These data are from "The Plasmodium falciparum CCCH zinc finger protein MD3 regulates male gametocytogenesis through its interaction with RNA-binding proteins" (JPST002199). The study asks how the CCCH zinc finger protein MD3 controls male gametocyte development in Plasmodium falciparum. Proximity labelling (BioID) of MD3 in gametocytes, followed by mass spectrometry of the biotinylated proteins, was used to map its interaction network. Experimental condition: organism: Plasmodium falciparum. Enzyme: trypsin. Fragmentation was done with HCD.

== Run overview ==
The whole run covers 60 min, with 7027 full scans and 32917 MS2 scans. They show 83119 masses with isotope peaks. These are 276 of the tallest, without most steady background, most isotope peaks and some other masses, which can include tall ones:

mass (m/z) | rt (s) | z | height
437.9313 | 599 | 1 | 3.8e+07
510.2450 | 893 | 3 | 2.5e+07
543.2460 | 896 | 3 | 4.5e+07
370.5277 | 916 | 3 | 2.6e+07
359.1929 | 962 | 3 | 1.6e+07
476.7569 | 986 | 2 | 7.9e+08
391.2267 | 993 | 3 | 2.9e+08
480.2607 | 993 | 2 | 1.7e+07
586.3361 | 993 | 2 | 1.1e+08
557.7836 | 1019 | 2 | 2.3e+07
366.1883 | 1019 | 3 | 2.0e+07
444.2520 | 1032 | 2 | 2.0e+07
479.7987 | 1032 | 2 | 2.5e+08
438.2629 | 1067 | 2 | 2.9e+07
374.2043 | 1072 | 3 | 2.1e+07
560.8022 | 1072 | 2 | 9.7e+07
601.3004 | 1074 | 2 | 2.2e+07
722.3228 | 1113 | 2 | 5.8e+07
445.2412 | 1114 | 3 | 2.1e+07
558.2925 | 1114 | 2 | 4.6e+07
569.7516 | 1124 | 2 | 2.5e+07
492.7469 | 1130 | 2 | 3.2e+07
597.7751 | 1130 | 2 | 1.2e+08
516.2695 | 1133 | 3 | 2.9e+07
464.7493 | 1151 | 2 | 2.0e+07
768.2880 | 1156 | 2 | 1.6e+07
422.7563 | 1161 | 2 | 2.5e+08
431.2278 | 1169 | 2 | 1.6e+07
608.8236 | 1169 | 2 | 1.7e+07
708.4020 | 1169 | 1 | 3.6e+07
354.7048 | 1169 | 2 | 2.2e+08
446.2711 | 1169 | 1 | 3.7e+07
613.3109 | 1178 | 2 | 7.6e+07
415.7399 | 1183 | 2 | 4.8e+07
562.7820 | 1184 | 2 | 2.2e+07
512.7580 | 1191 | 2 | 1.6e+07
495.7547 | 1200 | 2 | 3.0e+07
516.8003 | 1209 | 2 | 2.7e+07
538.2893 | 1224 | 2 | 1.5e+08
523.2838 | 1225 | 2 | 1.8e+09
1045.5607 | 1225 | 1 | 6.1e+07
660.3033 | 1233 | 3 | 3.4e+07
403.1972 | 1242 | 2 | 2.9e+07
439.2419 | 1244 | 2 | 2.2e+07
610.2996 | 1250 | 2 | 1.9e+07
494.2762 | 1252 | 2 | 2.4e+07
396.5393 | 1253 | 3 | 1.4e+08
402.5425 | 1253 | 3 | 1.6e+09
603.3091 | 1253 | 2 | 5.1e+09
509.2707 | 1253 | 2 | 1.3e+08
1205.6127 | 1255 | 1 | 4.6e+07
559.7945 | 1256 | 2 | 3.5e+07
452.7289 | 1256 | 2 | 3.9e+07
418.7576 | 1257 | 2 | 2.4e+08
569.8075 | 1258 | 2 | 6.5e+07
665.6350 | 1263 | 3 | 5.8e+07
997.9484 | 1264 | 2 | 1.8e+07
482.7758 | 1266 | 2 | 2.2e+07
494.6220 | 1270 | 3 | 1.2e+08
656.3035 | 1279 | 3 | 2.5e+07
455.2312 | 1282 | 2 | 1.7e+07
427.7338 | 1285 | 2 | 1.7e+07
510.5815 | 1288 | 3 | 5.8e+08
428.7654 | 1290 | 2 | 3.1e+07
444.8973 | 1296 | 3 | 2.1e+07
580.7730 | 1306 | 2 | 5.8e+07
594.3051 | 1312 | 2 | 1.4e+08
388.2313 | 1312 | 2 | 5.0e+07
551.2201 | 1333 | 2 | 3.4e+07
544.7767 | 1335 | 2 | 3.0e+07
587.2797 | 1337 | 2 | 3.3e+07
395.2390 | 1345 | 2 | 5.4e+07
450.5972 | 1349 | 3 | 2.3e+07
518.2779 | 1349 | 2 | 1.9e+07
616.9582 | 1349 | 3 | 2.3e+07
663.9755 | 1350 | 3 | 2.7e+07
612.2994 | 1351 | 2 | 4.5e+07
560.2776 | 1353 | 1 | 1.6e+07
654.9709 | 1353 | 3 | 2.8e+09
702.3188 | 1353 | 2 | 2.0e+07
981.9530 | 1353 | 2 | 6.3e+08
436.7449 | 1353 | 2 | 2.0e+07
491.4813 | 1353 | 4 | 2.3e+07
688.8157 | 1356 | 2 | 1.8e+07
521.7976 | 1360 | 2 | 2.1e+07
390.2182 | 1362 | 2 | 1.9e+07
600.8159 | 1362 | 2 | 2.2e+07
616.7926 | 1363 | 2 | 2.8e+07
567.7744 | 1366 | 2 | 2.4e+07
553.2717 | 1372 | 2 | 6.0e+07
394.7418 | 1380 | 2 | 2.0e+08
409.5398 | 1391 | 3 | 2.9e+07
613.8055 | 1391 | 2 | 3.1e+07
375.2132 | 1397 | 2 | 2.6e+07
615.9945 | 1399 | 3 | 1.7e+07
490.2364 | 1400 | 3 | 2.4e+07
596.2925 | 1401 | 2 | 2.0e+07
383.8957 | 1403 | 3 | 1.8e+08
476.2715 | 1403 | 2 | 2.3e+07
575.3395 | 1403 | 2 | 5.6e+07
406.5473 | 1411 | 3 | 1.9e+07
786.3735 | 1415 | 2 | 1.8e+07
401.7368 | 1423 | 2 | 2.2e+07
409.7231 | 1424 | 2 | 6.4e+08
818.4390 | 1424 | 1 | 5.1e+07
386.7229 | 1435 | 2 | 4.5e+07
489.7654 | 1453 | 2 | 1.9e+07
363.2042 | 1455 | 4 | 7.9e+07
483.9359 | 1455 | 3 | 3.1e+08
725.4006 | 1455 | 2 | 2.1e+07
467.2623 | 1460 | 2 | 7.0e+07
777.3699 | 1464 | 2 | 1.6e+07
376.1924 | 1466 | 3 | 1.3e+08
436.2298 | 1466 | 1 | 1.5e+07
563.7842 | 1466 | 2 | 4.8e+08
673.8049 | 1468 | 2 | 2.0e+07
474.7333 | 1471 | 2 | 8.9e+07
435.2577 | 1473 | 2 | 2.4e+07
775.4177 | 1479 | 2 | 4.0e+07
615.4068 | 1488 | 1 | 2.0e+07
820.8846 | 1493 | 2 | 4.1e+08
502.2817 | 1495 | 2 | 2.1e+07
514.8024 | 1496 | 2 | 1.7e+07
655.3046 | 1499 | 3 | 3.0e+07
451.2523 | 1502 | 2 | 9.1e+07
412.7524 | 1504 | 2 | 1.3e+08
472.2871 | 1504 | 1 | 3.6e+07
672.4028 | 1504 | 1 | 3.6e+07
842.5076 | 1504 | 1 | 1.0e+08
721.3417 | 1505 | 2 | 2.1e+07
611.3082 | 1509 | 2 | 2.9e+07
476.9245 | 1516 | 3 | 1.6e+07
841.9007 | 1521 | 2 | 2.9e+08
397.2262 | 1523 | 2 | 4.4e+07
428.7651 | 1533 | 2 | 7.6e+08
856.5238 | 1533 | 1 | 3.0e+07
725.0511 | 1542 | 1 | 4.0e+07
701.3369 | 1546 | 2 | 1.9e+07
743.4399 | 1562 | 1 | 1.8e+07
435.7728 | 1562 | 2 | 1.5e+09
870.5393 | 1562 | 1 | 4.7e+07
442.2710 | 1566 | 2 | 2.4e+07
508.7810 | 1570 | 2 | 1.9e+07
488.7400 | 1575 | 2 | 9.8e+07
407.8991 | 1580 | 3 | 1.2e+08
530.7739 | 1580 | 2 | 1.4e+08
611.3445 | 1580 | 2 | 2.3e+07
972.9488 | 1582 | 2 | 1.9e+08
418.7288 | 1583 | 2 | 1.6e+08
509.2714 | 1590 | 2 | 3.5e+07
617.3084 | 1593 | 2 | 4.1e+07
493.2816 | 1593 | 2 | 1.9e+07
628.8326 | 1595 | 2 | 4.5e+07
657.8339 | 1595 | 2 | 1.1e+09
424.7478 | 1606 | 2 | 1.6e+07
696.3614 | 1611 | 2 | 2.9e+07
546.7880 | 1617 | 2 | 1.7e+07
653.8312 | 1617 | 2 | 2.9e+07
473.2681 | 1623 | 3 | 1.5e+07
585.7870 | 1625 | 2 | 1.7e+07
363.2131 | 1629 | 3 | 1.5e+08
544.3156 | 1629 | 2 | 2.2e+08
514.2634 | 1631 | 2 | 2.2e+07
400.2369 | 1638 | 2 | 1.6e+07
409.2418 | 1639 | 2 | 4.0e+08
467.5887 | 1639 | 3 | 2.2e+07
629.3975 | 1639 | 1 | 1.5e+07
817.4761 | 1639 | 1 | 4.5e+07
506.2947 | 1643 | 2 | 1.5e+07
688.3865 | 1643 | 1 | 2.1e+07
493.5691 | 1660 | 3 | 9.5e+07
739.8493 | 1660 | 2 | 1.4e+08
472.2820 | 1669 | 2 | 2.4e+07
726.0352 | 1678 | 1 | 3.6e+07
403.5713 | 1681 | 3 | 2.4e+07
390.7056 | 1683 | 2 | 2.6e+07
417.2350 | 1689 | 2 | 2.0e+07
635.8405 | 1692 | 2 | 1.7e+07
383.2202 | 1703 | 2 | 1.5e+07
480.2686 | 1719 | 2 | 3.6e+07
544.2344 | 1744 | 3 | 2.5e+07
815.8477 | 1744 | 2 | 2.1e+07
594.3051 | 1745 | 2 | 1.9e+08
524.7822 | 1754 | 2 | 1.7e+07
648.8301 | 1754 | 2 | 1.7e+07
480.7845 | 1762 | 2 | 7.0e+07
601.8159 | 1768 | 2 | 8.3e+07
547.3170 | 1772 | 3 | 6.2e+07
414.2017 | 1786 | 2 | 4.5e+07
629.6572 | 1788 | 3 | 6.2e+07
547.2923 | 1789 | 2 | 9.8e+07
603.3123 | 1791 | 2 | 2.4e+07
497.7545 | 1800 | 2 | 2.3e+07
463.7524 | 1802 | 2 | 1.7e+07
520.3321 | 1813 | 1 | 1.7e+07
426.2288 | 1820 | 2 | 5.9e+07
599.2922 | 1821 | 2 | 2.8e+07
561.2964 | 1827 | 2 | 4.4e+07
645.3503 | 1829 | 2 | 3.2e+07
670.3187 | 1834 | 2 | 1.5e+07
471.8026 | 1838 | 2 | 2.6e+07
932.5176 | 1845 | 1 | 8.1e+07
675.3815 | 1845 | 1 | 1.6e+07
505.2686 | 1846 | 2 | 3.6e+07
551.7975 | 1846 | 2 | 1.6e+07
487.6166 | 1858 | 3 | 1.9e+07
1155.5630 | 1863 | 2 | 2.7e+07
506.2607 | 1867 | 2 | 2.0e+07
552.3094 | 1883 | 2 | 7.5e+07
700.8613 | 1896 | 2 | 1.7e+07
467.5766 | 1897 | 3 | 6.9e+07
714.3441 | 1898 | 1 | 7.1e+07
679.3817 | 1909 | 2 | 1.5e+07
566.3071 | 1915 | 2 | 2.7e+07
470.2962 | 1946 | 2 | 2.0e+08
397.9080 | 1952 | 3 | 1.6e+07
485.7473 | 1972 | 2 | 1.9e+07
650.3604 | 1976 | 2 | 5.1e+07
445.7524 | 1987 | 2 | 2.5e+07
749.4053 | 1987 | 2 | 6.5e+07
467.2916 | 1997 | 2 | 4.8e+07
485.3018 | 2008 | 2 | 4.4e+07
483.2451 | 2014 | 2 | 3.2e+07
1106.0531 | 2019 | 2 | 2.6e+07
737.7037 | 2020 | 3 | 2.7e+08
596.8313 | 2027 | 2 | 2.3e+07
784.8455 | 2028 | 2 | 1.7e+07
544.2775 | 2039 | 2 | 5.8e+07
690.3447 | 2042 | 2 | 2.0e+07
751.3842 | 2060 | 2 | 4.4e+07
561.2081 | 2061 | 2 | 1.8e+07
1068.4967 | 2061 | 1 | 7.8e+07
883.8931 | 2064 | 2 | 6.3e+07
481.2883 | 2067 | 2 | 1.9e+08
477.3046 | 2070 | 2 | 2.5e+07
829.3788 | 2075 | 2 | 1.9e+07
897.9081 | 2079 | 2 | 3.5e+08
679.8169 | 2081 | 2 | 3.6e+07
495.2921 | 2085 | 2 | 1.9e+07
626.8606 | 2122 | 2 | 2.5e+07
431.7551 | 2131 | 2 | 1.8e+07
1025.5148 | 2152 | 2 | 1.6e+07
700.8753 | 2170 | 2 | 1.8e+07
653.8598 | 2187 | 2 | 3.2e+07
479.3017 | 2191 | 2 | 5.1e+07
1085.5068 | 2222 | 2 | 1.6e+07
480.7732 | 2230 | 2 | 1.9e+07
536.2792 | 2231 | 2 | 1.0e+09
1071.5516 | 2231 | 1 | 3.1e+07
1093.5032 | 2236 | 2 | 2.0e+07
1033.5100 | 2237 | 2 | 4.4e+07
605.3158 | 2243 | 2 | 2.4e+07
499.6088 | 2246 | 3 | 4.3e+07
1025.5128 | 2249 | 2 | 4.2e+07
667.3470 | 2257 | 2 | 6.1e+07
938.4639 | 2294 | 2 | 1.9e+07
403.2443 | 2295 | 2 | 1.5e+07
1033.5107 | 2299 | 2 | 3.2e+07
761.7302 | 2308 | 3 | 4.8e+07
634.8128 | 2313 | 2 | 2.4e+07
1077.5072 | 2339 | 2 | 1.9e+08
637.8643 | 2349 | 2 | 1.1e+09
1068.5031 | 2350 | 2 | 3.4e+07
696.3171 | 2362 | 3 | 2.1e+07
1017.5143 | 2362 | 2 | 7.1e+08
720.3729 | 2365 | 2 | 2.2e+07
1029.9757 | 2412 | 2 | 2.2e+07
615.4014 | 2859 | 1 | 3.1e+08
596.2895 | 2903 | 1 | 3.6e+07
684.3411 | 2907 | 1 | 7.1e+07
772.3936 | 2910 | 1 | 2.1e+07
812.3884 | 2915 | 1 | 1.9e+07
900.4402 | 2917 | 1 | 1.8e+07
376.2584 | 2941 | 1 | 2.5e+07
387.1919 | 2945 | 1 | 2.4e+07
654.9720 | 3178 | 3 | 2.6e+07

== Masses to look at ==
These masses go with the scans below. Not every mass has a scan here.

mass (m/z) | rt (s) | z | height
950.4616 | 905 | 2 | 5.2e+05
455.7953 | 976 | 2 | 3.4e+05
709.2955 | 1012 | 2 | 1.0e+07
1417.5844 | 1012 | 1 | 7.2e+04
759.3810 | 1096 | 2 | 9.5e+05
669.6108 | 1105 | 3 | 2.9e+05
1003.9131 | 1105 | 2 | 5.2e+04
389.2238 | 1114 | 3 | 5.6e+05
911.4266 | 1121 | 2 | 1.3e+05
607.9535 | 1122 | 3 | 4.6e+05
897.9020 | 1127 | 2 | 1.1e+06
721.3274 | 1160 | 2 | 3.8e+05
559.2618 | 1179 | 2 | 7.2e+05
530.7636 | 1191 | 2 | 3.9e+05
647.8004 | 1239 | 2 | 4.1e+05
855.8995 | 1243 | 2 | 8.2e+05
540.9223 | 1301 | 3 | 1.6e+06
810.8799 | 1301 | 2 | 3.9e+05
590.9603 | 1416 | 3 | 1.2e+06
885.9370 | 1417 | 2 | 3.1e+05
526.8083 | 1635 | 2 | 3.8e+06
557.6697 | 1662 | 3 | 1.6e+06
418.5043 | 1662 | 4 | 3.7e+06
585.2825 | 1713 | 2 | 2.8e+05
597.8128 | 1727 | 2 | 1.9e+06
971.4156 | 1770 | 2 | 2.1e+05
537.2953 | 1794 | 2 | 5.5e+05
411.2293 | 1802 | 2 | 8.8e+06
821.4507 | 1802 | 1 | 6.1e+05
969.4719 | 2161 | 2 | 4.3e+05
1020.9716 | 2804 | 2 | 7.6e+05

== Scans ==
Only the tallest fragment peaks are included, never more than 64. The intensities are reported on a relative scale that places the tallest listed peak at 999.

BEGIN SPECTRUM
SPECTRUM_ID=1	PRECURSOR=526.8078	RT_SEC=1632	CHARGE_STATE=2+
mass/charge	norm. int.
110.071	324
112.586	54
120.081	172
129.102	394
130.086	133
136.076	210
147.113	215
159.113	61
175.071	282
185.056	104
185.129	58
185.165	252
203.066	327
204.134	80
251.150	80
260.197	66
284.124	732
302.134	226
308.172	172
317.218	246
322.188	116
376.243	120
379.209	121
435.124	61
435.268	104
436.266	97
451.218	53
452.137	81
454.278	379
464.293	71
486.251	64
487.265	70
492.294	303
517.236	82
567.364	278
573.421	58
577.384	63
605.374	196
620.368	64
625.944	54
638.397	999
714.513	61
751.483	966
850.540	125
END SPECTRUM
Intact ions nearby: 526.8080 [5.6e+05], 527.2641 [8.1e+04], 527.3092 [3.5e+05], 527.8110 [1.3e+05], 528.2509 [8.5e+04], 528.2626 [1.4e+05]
Labelled peaks:
| m/z | ion |
|---|---|
| 147.113 | y1 +K |
| 260.197 | y2 +I |
| 317.218 | y3 +G |
| 454.278 | y4 +H |
| 567.364 | y5 +I |
| 638.397 | y6 +A |
| 751.483 | y7 +I |
| 376.243 | y7 2+ |
| 850.540 | y8 +V |
| 203.066 | b2 +DS |
| 302.134 | b3 +V |
| 486.251 | b5 +IA |
| 129.102 | y1-H2O |
| 130.086 | y1-NH3 |
| 436.266 | y4-H2O |
| 185.056 | b2-H2O |
| 284.124 | b3-H2O |
| 175.071 | a2 |
| 185.129 | int. IA |
| 251.150 | int. IH |
| 308.172 | int. IHG |
| 322.188 | int. AIH |
| 379.209 | int. AIHG |
| 435.268 | int. IAIH |
| 110.071 | immonium H |
Sequences that fit:
  DSVIAIHGIK (99%)

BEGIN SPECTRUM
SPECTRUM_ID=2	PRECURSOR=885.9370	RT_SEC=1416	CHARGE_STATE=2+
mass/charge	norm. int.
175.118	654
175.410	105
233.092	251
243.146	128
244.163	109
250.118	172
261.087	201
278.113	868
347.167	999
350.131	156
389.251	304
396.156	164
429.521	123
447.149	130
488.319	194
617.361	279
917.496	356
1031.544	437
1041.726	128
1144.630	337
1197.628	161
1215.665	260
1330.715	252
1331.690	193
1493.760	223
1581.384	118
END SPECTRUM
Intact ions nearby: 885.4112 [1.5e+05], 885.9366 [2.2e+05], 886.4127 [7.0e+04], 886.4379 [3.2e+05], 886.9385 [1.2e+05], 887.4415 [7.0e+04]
Labelled peaks:
| m/z | ion |
|---|---|
| 389.251 | y3 +NKK |
| 488.319 | y4 +V |
| 617.361 | y5 +E |
| 917.496 | y8 +SNV |
| 1031.544 | y9 +N |
| 1144.630 | y10 +L |
| 1215.665 | y11 +A |
| 1493.760 | y13 +YD |
| 278.113 | b2 +YN |
| 261.087 | b2-NH3 |
| 250.118 | a2 |
| 243.146 | int. NK |
| 350.131 | int. YDA |
Sequences that fit:
  YNYDALNSNVEVNKK (99%)

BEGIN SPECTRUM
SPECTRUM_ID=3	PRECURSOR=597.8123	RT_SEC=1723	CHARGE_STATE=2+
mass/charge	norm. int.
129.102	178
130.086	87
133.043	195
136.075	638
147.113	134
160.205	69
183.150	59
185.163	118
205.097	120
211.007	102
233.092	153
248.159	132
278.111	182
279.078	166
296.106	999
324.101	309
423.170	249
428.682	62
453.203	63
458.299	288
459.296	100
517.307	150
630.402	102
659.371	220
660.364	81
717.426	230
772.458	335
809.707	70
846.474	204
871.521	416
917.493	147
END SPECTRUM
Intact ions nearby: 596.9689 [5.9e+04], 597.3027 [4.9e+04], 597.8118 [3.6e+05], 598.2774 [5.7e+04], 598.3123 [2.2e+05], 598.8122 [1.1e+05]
Labelled peaks:
| m/z | ion |
|---|---|
| 147.113 | y1 +K |
| 248.159 | y2 +T |
| 458.299 | y4 +PI |
| 659.371 | y6 +SN |
| 772.458 | y7 +I |
| 871.521 | y8 +V |
| 324.101 | b2 +C(cam)Y |
| 423.170 | b3 +V |
| 129.102 | y1-H2O |
| 130.086 | y1-NH3 |
| 133.043 | a1 |
| 296.106 | a2 |
| 136.075 | immonium Y |
Sequences that fit:
  C(cam)YVISNPITK (99%)

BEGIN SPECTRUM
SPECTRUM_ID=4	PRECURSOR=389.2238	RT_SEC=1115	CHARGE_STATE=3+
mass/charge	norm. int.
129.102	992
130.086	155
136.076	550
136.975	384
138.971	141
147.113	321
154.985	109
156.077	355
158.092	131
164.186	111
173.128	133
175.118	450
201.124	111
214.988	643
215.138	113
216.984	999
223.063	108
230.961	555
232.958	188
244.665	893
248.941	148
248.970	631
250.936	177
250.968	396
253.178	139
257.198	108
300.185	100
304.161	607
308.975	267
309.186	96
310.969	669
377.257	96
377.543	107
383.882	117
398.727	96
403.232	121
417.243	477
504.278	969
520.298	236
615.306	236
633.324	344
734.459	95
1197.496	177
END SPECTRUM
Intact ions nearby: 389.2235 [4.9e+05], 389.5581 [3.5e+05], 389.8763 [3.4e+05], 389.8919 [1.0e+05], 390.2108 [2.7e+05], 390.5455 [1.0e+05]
Labelled peaks:
| m/z | ion |
|---|---|
| 175.118 | y1 +R |
| 304.161 | y2 +E |
| 417.243 | y3 +L |
| 504.278 | y4 +S |
| 633.324 | y5 +E |
| 257.198 | b2 +KK |
| 129.102 | b2 2+ |
| 158.092 | y1-NH3 |
| 615.306 | y5-H2O |
| 403.232 | b3-NH3 |
| 136.076 | immonium Y |
Sequences that fit:
  KKYIESLER (99%)

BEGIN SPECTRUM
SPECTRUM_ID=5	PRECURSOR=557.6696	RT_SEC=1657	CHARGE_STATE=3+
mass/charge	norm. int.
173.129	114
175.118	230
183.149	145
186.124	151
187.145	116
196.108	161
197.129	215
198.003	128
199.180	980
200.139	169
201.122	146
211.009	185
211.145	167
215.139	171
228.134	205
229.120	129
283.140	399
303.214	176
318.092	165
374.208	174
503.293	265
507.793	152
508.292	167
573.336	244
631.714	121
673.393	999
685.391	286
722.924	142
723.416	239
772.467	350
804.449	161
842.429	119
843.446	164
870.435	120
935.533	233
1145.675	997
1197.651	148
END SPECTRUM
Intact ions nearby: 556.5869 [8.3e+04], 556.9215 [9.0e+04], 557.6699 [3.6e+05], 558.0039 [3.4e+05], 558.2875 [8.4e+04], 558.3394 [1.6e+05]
Labelled peaks:
| m/z | ion |
|---|---|
| 175.118 | y1 +R |
| 303.214 | y2 +K |
| 503.293 | y4 +AE |
| 673.393 | y6 +GL |
| 772.467 | y7 +V |
| 935.533 | y8 +Y |
| 1145.675 | y10 +PL |
| 573.336 | y10 2+ |
| 722.924 | y13 2+ +NGK |
| 199.180 | a2 |
| 183.149 | int. PL-CO |
| 186.124 | int. GK |
| 200.139 | int. IN-CO |
| 211.145 | int. PL |
| 228.134 | int. IN |
| 374.208 | int. PLY |
Sequences that fit:
  IINGKPLYVGLAEKR (99%)

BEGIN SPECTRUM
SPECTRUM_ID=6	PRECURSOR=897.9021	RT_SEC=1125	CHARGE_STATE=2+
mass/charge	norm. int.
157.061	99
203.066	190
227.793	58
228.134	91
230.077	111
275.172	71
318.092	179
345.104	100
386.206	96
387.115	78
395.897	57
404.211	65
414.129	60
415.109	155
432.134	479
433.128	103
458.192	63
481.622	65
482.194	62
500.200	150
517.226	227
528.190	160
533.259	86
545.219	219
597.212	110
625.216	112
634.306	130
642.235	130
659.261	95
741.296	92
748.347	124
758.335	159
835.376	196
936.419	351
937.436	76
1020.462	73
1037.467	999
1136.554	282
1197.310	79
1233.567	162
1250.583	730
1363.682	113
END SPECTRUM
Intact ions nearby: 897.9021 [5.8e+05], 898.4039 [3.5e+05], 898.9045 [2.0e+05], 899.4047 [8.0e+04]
Labelled peaks:
| m/z | ion |
|---|---|
| 275.172 | y2 +QK |
| 404.211 | y3 +E |
| 533.259 | y4 +E |
| 634.306 | y5 +T |
| 748.347 | y6 +N |
| 835.376 | y7 +S |
| 936.419 | y8 +T |
| 1037.467 | y9 +T |
| 1136.554 | y10 +V |
| 1250.583 | y11 +N |
| 1363.682 | y12 +I |
| 203.066 | b2 +SD |
| 318.092 | b3 +D |
| 432.134 | b4 +N |
| 545.219 | b5 +I |
| 659.261 | b6 +N |
| 758.335 | b7 +V |
| 386.206 | y3-H2O |
| 1020.462 | y9-NH3 |
| 1233.567 | y11-NH3 |
| 414.129 | b4-H2O |
| 415.109 | b4-NH3 |
| 528.190 | b5-NH3 |
| 642.235 | b6-NH3 |
| 741.296 | b7-NH3 |
| 517.226 | a5 |
| 228.134 | int. NI |
| 230.077 | int. DN |
| 345.104 | int. DDN |
Sequences that fit:
  SDDNINVTTSNTEEQK (99%)

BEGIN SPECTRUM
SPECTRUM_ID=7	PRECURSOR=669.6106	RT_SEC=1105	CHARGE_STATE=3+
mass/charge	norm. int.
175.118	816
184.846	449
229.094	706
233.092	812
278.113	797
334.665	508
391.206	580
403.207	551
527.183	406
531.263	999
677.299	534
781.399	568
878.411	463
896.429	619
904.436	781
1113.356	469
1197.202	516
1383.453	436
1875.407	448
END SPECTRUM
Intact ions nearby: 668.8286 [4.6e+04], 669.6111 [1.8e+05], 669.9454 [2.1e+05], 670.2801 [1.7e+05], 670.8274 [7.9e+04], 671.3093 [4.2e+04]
Labelled peaks:
| m/z | ion |
|---|---|
| 175.118 | y1 +R |
| 403.207 | y3 +NN |
| 531.263 | y4 +Q |
| 334.665 | y5 2+ +H |
| 781.399 | y6 +I |
| 391.206 | y6 2+ |
| 896.429 | y7 +D |
| 278.113 | b2 +YN |
| 878.411 | y7-H2O |
| 229.094 | int. NN |
Sequences that fit:
  YNNNMDNNMDIHQNNR (90%)

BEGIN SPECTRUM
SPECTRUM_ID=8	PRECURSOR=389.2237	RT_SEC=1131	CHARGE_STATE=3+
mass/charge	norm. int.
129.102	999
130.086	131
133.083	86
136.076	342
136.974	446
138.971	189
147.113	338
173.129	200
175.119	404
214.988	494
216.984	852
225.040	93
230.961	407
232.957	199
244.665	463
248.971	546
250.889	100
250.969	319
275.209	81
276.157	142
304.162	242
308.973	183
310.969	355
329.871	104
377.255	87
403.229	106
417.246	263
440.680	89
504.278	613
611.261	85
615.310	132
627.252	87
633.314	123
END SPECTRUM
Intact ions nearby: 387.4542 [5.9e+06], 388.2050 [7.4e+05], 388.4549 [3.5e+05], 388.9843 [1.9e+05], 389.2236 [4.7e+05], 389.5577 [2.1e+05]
Same precursor as scan 4 and at about the same time. Shared peaks include that scan's b2 2+, y1, y2, y3, y4 and y5.
Labelled peaks:
| m/z | ion |
|---|---|
| 175.119 | y1 +R |
| 304.162 | y2 +E |
| 417.246 | y3 +L |
| 504.278 | y4 +S |
| 633.314 | y5 +E |
| 129.102 | b2 2+ +KK |
| 615.310 | y5-H2O |
| 136.076 | immonium Y |
Sequences that fit:
  KKYIESLER (99%)

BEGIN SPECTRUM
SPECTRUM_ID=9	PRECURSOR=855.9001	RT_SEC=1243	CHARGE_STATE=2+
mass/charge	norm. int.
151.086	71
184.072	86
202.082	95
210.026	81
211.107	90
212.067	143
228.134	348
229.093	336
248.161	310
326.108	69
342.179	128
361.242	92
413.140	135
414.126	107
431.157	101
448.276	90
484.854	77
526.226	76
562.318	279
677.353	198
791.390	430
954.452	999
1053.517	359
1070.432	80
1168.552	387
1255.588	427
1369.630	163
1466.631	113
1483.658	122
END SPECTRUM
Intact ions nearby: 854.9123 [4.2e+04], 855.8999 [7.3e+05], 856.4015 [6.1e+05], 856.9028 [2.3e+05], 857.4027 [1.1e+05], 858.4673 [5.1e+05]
Labelled peaks:
| m/z | ion |
|---|---|
| 248.161 | y2 +TK |
| 361.242 | y3 +I |
| 448.276 | y4 +S |
| 562.318 | y5 +N |
| 677.353 | y6 +D |
| 791.390 | y7 +N |
| 954.452 | y8 +Y |
| 1053.517 | y9 +V |
| 1168.552 | y10 +D |
| 1255.588 | y11 +S |
| 1369.630 | y12 +N |
| 1483.658 | y13 +N |
| 228.134 | b2 +IN |
| 342.179 | b3 +N |
| 1466.631 | y13-NH3 |
| 211.107 | b2-NH3 |
| 526.226 | b5-NH3 |
| 184.072 | int. NS-H2O |
| 202.082 | int. NS |
| 229.093 | int. NN |
Sequences that fit:
  INNNSDVYNDNSITK (99%)

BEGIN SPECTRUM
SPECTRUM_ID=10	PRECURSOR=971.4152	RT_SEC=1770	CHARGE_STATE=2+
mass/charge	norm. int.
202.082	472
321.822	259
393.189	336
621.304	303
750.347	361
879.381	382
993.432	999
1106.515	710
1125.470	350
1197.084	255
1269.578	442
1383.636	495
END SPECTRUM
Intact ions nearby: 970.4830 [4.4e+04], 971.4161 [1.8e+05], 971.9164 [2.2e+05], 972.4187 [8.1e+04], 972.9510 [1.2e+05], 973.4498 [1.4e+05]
Labelled peaks:
| m/z | ion |
|---|---|
| 393.189 | y3 +SMR |
| 621.304 | y5 +VE |
| 750.347 | y6 +E |
| 879.381 | y7 +E |
| 993.432 | y8 +N |
| 1106.515 | y9 +I |
| 1269.578 | y10 +Y |
| 1383.636 | y11 +N |
| 202.082 | b2 +SN |
Sequences that fit:
  SNNNENYINEEVESMR (99%)

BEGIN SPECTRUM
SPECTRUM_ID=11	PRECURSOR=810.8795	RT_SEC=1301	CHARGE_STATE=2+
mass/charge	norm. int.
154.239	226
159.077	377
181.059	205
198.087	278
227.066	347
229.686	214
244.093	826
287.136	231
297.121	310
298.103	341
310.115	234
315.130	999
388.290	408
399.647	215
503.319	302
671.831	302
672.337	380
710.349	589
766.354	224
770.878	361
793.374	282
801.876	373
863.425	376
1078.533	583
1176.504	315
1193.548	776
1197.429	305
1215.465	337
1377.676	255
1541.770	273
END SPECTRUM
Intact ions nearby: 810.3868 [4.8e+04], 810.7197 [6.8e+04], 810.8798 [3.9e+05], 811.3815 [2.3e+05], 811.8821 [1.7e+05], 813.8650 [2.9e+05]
Labelled peaks:
| m/z | ion |
|---|---|
| 388.290 | y3 +LKK |
| 503.319 | y4 +D |
| 863.425 | y7 +NDM |
| 1078.533 | y9 +NT |
| 1193.548 | y10 +D |
| 1377.676 | y12 +AL |
| 244.093 | b2 +QD |
| 315.130 | b3 +A |
| 1176.504 | y10-NH3 |
| 227.066 | b2-NH3 |
| 297.121 | b3-H2O |
| 298.103 | b3-NH3 |
| 1215.465 | b11-H2O |
| 287.136 | a3 |
| 801.876 | precursor-H2O 2+ |
Sequences that fit:
  QDALDNTNDMDLKK (99%)

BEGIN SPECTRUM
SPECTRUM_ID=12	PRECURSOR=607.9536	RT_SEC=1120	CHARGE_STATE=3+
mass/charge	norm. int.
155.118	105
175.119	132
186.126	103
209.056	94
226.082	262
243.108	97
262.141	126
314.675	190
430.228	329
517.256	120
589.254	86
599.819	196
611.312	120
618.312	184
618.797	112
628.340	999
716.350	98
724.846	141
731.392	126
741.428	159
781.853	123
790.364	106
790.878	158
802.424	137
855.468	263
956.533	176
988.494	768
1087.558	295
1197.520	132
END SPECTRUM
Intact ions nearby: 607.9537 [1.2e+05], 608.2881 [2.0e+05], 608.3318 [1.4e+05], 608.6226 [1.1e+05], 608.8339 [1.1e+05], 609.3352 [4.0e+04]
Labelled peaks:
| m/z | ion |
|---|---|
| 175.119 | y1 +R |
| 628.340 | y5 |
| 314.675 | y5 2+ |
| 741.428 | y6 +L |
| 855.468 | y7 +N |
| 618.797 | y10 2+ +DHE |
| 243.108 | b2 +NQ |
| 611.312 | y5-NH3 |
| 724.846 | y12-NH3 2+ |
| 226.082 | b2-NH3 |
Sequences that fit:
  NQNQTDHENLPEQVR (90%)

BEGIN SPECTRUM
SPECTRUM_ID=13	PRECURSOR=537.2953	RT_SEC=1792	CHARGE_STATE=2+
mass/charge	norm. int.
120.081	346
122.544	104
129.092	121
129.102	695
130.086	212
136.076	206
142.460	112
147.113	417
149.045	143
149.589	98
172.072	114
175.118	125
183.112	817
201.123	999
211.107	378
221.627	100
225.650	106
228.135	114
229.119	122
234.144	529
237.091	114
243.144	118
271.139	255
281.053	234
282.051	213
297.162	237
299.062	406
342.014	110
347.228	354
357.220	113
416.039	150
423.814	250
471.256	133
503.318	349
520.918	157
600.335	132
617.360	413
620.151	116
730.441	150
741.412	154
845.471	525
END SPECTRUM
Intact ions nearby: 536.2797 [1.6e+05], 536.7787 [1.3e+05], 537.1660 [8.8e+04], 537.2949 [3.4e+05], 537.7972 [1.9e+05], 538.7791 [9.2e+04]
Labelled peaks:
| m/z | ion |
|---|---|
| 147.113 | y1 +K |
| 234.144 | y2 +S |
| 347.228 | y3 +L |
| 503.318 | y5 +GV |
| 617.360 | y6 +N |
| 730.441 | y7 +L |
| 845.471 | y8 +D |
| 229.119 | b2 +EV |
| 129.102 | y1-H2O |
| 130.086 | y1-NH3 |
| 600.335 | y6-NH3 |
| 211.107 | b2-H2O |
| 201.123 | a2 |
| 172.072 | int. NG |
| 228.135 | int. LN |
| 271.139 | int. NGV |
Sequences that fit:
  EVDLNGVLSK (99%)

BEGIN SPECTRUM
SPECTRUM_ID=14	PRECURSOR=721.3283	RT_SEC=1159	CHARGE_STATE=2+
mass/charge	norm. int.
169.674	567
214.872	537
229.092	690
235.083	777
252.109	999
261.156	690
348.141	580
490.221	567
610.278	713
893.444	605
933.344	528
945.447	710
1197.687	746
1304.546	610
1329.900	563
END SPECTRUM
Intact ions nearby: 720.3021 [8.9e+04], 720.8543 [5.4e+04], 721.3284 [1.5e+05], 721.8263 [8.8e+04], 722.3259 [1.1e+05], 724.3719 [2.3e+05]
Labelled peaks:
| m/z | ion |
|---|---|
| 261.156 | y2 +NK |
| 490.221 | y4 +DN |
| 945.447 | y8 |
| 252.109 | b2 +HN |
| 610.278 | b5 +NML |
| 235.083 | b2-NH3 |
| 348.141 | b3-H2O |
| 229.092 | int. NN |
Sequences that fit:
  HNNMLNEVDNNK (90%)

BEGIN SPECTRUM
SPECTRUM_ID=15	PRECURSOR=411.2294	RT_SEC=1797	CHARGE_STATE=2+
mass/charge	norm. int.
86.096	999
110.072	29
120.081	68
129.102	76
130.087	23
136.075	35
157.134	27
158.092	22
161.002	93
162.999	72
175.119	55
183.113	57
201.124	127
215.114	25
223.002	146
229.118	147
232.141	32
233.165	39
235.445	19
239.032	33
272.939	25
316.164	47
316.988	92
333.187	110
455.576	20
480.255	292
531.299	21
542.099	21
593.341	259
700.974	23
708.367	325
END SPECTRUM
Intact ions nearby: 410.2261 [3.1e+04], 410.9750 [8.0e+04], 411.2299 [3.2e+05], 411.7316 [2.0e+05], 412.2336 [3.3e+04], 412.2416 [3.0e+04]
Labelled peaks:
| m/z | ion |
|---|---|
| 175.119 | y1 +R |
| 232.141 | y2 +G |
| 333.187 | y3 +T |
| 480.255 | y4 +F |
| 593.341 | y5 +I |
| 708.367 | y6 +D |
| 229.118 | b2 +ID |
| 158.092 | y1-NH3 |
| 215.114 | y2-NH3 |
| 316.164 | y3-NH3 |
| 201.124 | a2 |
| 86.096 | immonium L/I |
| 120.081 | immonium F |
Sequences that fit:
  IDIFTGR (98%)

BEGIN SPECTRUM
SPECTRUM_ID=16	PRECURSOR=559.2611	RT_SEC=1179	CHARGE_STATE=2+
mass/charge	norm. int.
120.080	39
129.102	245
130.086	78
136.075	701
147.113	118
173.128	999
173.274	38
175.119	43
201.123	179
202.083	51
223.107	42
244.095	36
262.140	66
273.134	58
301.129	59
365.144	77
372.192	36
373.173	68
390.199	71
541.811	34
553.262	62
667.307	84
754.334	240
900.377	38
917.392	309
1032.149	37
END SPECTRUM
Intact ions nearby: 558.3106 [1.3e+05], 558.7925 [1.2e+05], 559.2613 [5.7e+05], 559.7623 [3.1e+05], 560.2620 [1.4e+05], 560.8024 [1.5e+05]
Labelled peaks:
| m/z | ion |
|---|---|
| 147.113 | y1 +K |
| 262.140 | y2 +D |
| 390.199 | y3 +Q |
| 553.262 | y4 +Y |
| 667.307 | y5 +N |
| 754.334 | y6 +S |
| 917.392 | y7 +Y |
| 201.123 | b2 +SL |
| 129.102 | y1-H2O |
| 130.086 | y1-NH3 |
| 372.192 | y3-H2O |
| 373.173 | y3-NH3 |
| 900.377 | y7-NH3 |
| 173.128 | a2 |
| 202.083 | int. SN |
| 244.095 | int. QD |
| 365.144 | int. YSN |
| 136.075 | immonium Y |
Sequences that fit:
  SLYSNYQDK (99%)

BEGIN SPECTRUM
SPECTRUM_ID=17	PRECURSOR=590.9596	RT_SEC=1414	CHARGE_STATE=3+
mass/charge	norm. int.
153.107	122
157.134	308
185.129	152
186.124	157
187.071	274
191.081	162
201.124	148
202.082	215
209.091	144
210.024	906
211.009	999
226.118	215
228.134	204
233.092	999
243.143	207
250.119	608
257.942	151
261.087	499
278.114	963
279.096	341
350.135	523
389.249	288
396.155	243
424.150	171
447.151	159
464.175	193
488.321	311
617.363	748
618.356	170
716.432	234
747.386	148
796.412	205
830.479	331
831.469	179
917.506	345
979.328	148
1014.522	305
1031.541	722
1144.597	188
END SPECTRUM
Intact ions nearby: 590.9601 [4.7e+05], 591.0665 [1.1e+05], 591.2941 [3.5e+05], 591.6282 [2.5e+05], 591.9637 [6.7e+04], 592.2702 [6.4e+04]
Same neutral mass as scan 2, at another charge and at about the same time. Shared peaks include scan 2's b2, y3, y4, y5, y8 and y9.
Labelled peaks:
| m/z | ion |
|---|---|
| 389.249 | y3 +NKK |
| 488.321 | y4 +V |
| 617.363 | y5 +E |
| 716.432 | y6 +V |
| 830.479 | y7 +N |
| 917.506 | y8 +S |
| 1031.541 | y9 +N |
| 747.386 | y13 2+ |
| 278.114 | b2 +YN |
| 1014.522 | y9-NH3 |
| 261.087 | b2-NH3 |
| 424.150 | b3-NH3 |
| 250.119 | a2 |
| 157.134 | int. AL-CO |
| 185.129 | int. AL |
| 187.071 | int. DA |
| 202.082 | int. NS |
| 228.134 | int. LN |
| 243.143 | int. NK |
| 279.096 | int. YD |
| 350.135 | int. YDA |
| 464.175 | int. NYDA |
Sequences that fit:
  YNYDALNSNVEVNKK (99%)

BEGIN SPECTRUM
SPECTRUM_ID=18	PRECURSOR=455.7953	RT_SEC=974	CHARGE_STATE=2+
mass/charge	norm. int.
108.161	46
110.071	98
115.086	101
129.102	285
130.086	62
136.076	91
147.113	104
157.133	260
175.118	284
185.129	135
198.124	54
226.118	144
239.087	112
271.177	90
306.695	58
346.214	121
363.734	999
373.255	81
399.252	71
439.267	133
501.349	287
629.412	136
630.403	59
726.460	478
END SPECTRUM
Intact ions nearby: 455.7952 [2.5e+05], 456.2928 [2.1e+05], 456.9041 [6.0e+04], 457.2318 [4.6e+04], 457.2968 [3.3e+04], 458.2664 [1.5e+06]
Labelled peaks:
| m/z | ion |
|---|---|
| 175.118 | y1 +R |
| 373.255 | y3 +VV |
| 501.349 | y4 +K |
| 629.412 | y5 +Q |
| 726.460 | y6 +P |
| 363.734 | y6 2+ |
| 399.252 | y7 2+ +A |
| 185.129 | b2 +LA |
| 306.695 | y5-NH3 2+ |
| 157.133 | a2 |
| 198.124 | int. PQ-CO |
| 226.118 | int. PQ |
Sequences that fit:
  LAPQKVVR (98%)

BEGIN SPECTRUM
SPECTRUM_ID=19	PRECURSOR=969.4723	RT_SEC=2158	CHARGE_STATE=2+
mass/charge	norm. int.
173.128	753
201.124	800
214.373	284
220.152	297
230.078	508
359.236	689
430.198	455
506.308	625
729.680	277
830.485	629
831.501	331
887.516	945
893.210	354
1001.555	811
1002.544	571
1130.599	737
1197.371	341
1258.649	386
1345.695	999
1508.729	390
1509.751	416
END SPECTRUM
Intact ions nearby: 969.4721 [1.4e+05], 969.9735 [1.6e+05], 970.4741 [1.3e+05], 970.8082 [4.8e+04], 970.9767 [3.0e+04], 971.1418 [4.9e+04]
Labelled peaks:
| m/z | ion |
|---|---|
| 359.236 | y3 +ALR |
| 506.308 | y4 +F |
| 830.485 | y7 +PNI |
| 887.516 | y8 +G |
| 1001.555 | y9 +N |
| 1130.599 | y10 +E |
| 1258.649 | y11 +Q |
| 1345.695 | y12 +S |
| 1508.729 | y13 +Y |
| 201.124 | b2 +TV |
| 430.198 | b4 +ND |
| 173.128 | a2 |
| 230.078 | int. ND |
Sequences that fit:
  TVNDYSQENGPNIFALR (99%)

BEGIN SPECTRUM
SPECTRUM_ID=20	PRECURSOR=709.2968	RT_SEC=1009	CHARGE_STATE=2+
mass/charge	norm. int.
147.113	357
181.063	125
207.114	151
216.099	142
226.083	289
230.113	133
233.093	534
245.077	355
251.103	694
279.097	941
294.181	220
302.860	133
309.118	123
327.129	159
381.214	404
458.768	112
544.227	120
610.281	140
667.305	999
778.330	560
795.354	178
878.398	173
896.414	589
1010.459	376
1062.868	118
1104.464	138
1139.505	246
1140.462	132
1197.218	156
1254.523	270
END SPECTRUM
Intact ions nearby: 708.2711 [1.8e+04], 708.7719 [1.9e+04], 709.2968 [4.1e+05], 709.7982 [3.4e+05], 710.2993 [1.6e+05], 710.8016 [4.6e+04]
Labelled peaks:
| m/z | ion |
|---|---|
| 147.113 | y1 +K |
| 294.181 | y2 +F |
| 381.214 | y3 +S |
| 610.281 | y5 +ND |
| 667.305 | y6 +G |
| 795.354 | y7 +Q |
| 896.414 | y8 +T |
| 1010.459 | y9 +N |
| 1139.505 | y10 +E |
| 1254.523 | y11 +D |
| 279.097 | b2 +YD |
| 778.330 | y7-NH3 |
| 878.398 | y8-H2O |
| 251.103 | a2 |
| 216.099 | int. NT |
| 230.113 | int. TQ |
| 245.077 | int. DE |
Sequences that fit:
  YDENTQGNDSFK (99%)

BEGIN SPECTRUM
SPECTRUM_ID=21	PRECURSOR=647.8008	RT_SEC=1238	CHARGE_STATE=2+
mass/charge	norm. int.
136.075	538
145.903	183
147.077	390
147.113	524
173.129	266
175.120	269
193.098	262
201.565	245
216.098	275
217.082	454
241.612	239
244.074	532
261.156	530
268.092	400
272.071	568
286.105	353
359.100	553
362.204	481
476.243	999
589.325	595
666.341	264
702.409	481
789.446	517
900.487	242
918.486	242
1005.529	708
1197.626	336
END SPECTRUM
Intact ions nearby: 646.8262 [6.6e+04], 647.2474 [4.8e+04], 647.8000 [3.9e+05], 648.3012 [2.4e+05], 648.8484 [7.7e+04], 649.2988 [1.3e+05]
Labelled peaks:
| m/z | ion |
|---|---|
| 147.113 | y1 +K |
| 261.156 | y2 +N |
| 362.204 | y3 +T |
| 476.243 | y4 +N |
| 589.325 | y5 +I |
| 702.409 | y6 +L |
| 789.446 | y7 +S |
| 918.486 | y8 +E |
| 1005.529 | y9 +S |
| 900.487 | y8-H2O |
| 272.071 | b2-H2O |
| 359.100 | b3-H2O |
| 216.098 | int. NT |
| 217.082 | int. SE |
Sequences that fit:
  EC(cam)SESLINTNK (99%)

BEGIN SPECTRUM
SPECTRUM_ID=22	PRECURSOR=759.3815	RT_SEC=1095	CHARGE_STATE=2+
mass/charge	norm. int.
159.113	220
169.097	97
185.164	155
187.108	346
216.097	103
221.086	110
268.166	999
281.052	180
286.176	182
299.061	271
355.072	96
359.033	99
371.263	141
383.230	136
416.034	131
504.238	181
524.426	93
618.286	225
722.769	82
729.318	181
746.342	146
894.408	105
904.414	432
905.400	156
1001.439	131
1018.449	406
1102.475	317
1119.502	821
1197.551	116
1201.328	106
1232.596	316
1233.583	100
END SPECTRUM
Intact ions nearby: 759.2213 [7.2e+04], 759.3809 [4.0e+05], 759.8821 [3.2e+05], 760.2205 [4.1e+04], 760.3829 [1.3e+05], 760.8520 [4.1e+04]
Labelled peaks:
| m/z | ion |
|---|---|
| 504.238 | y4 |
| 618.286 | y5 +N |
| 746.342 | y6 +Q |
| 904.414 | y8 +GT |
| 1018.449 | y9 +N |
| 1119.502 | y10 +T |
| 1232.596 | y11 +I |
| 187.108 | b2 +VS |
| 286.176 | b3 +V |
| 729.318 | y6-NH3 |
| 1001.439 | y9-NH3 |
| 1102.475 | y10-NH3 |
| 169.097 | b2-H2O |
| 268.166 | b3-H2O |
| 159.113 | a2 |
| 216.097 | int. TN |
Sequences that fit:
  VSVITNGTQNNNEK (99%)

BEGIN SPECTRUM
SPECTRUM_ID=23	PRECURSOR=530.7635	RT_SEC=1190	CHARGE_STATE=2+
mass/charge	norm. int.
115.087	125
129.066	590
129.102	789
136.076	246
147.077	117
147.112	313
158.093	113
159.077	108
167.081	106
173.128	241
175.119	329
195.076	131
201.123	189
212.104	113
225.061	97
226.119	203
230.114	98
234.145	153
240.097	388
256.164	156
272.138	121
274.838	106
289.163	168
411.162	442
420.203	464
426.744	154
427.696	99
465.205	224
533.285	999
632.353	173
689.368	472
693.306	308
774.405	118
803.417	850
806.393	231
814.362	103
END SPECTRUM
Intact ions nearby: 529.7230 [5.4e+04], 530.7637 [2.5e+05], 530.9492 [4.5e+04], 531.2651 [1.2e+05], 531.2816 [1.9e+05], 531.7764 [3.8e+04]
Labelled peaks:
| m/z | ion |
|---|---|
| 175.119 | y1 +R |
| 289.163 | y2 +N |
| 420.203 | y3 +M |
| 533.285 | y4 +L |
| 632.353 | y5 +V |
| 689.368 | y6 +G |
| 803.417 | y7 +N |
| 158.093 | y1-NH3 |
| 272.138 | y2-NH3 |
| 240.097 | b2-H2O |
| 411.162 | b4-H2O |
| 230.114 | a2 |
Sequences that fit:
  EQNGVLMNR (99%)

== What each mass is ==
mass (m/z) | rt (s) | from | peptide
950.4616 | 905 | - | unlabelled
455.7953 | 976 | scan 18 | LAPQKVVR
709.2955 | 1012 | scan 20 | YDENTQGNDSFK
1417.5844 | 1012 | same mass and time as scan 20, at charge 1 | YDENTQGNDSFK
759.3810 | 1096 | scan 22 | VSVITNGTQNNNEK
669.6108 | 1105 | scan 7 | YNNNMDNNMDIHQNNR
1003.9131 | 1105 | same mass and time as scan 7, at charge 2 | YNNNMDNNMDIHQNNR
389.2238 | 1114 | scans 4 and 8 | KKYIESLER
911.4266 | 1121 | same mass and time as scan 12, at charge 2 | NQNQTDHENLPEQVR
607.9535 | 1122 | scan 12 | NQNQTDHENLPEQVR
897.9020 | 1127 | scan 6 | SDDNINVTTSNTEEQK
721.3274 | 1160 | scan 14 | HNNMLNEVDNNK
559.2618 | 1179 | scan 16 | SLYSNYQDK
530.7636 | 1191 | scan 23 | EQNGVLMNR
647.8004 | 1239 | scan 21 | EC(cam)SESLINTNK
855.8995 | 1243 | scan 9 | INNNSDVYNDNSITK
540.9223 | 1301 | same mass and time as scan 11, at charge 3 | QDALDNTNDMDLKK
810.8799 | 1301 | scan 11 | QDALDNTNDMDLKK
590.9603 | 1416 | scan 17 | YNYDALNSNVEVNKK
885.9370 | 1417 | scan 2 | YNYDALNSNVEVNKK
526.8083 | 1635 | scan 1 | DSVIAIHGIK
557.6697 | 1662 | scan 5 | IINGKPLYVGLAEKR
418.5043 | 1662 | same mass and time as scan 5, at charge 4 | IINGKPLYVGLAEKR
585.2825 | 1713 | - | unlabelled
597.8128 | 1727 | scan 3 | C(cam)YVISNPITK
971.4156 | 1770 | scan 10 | SNNNENYINEEVESMR
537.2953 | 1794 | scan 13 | EVDLNGVLSK
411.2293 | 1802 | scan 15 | IDIFTGR
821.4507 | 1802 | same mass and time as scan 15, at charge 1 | IDIFTGR
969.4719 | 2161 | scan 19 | TVNDYSQENGPNIFALR
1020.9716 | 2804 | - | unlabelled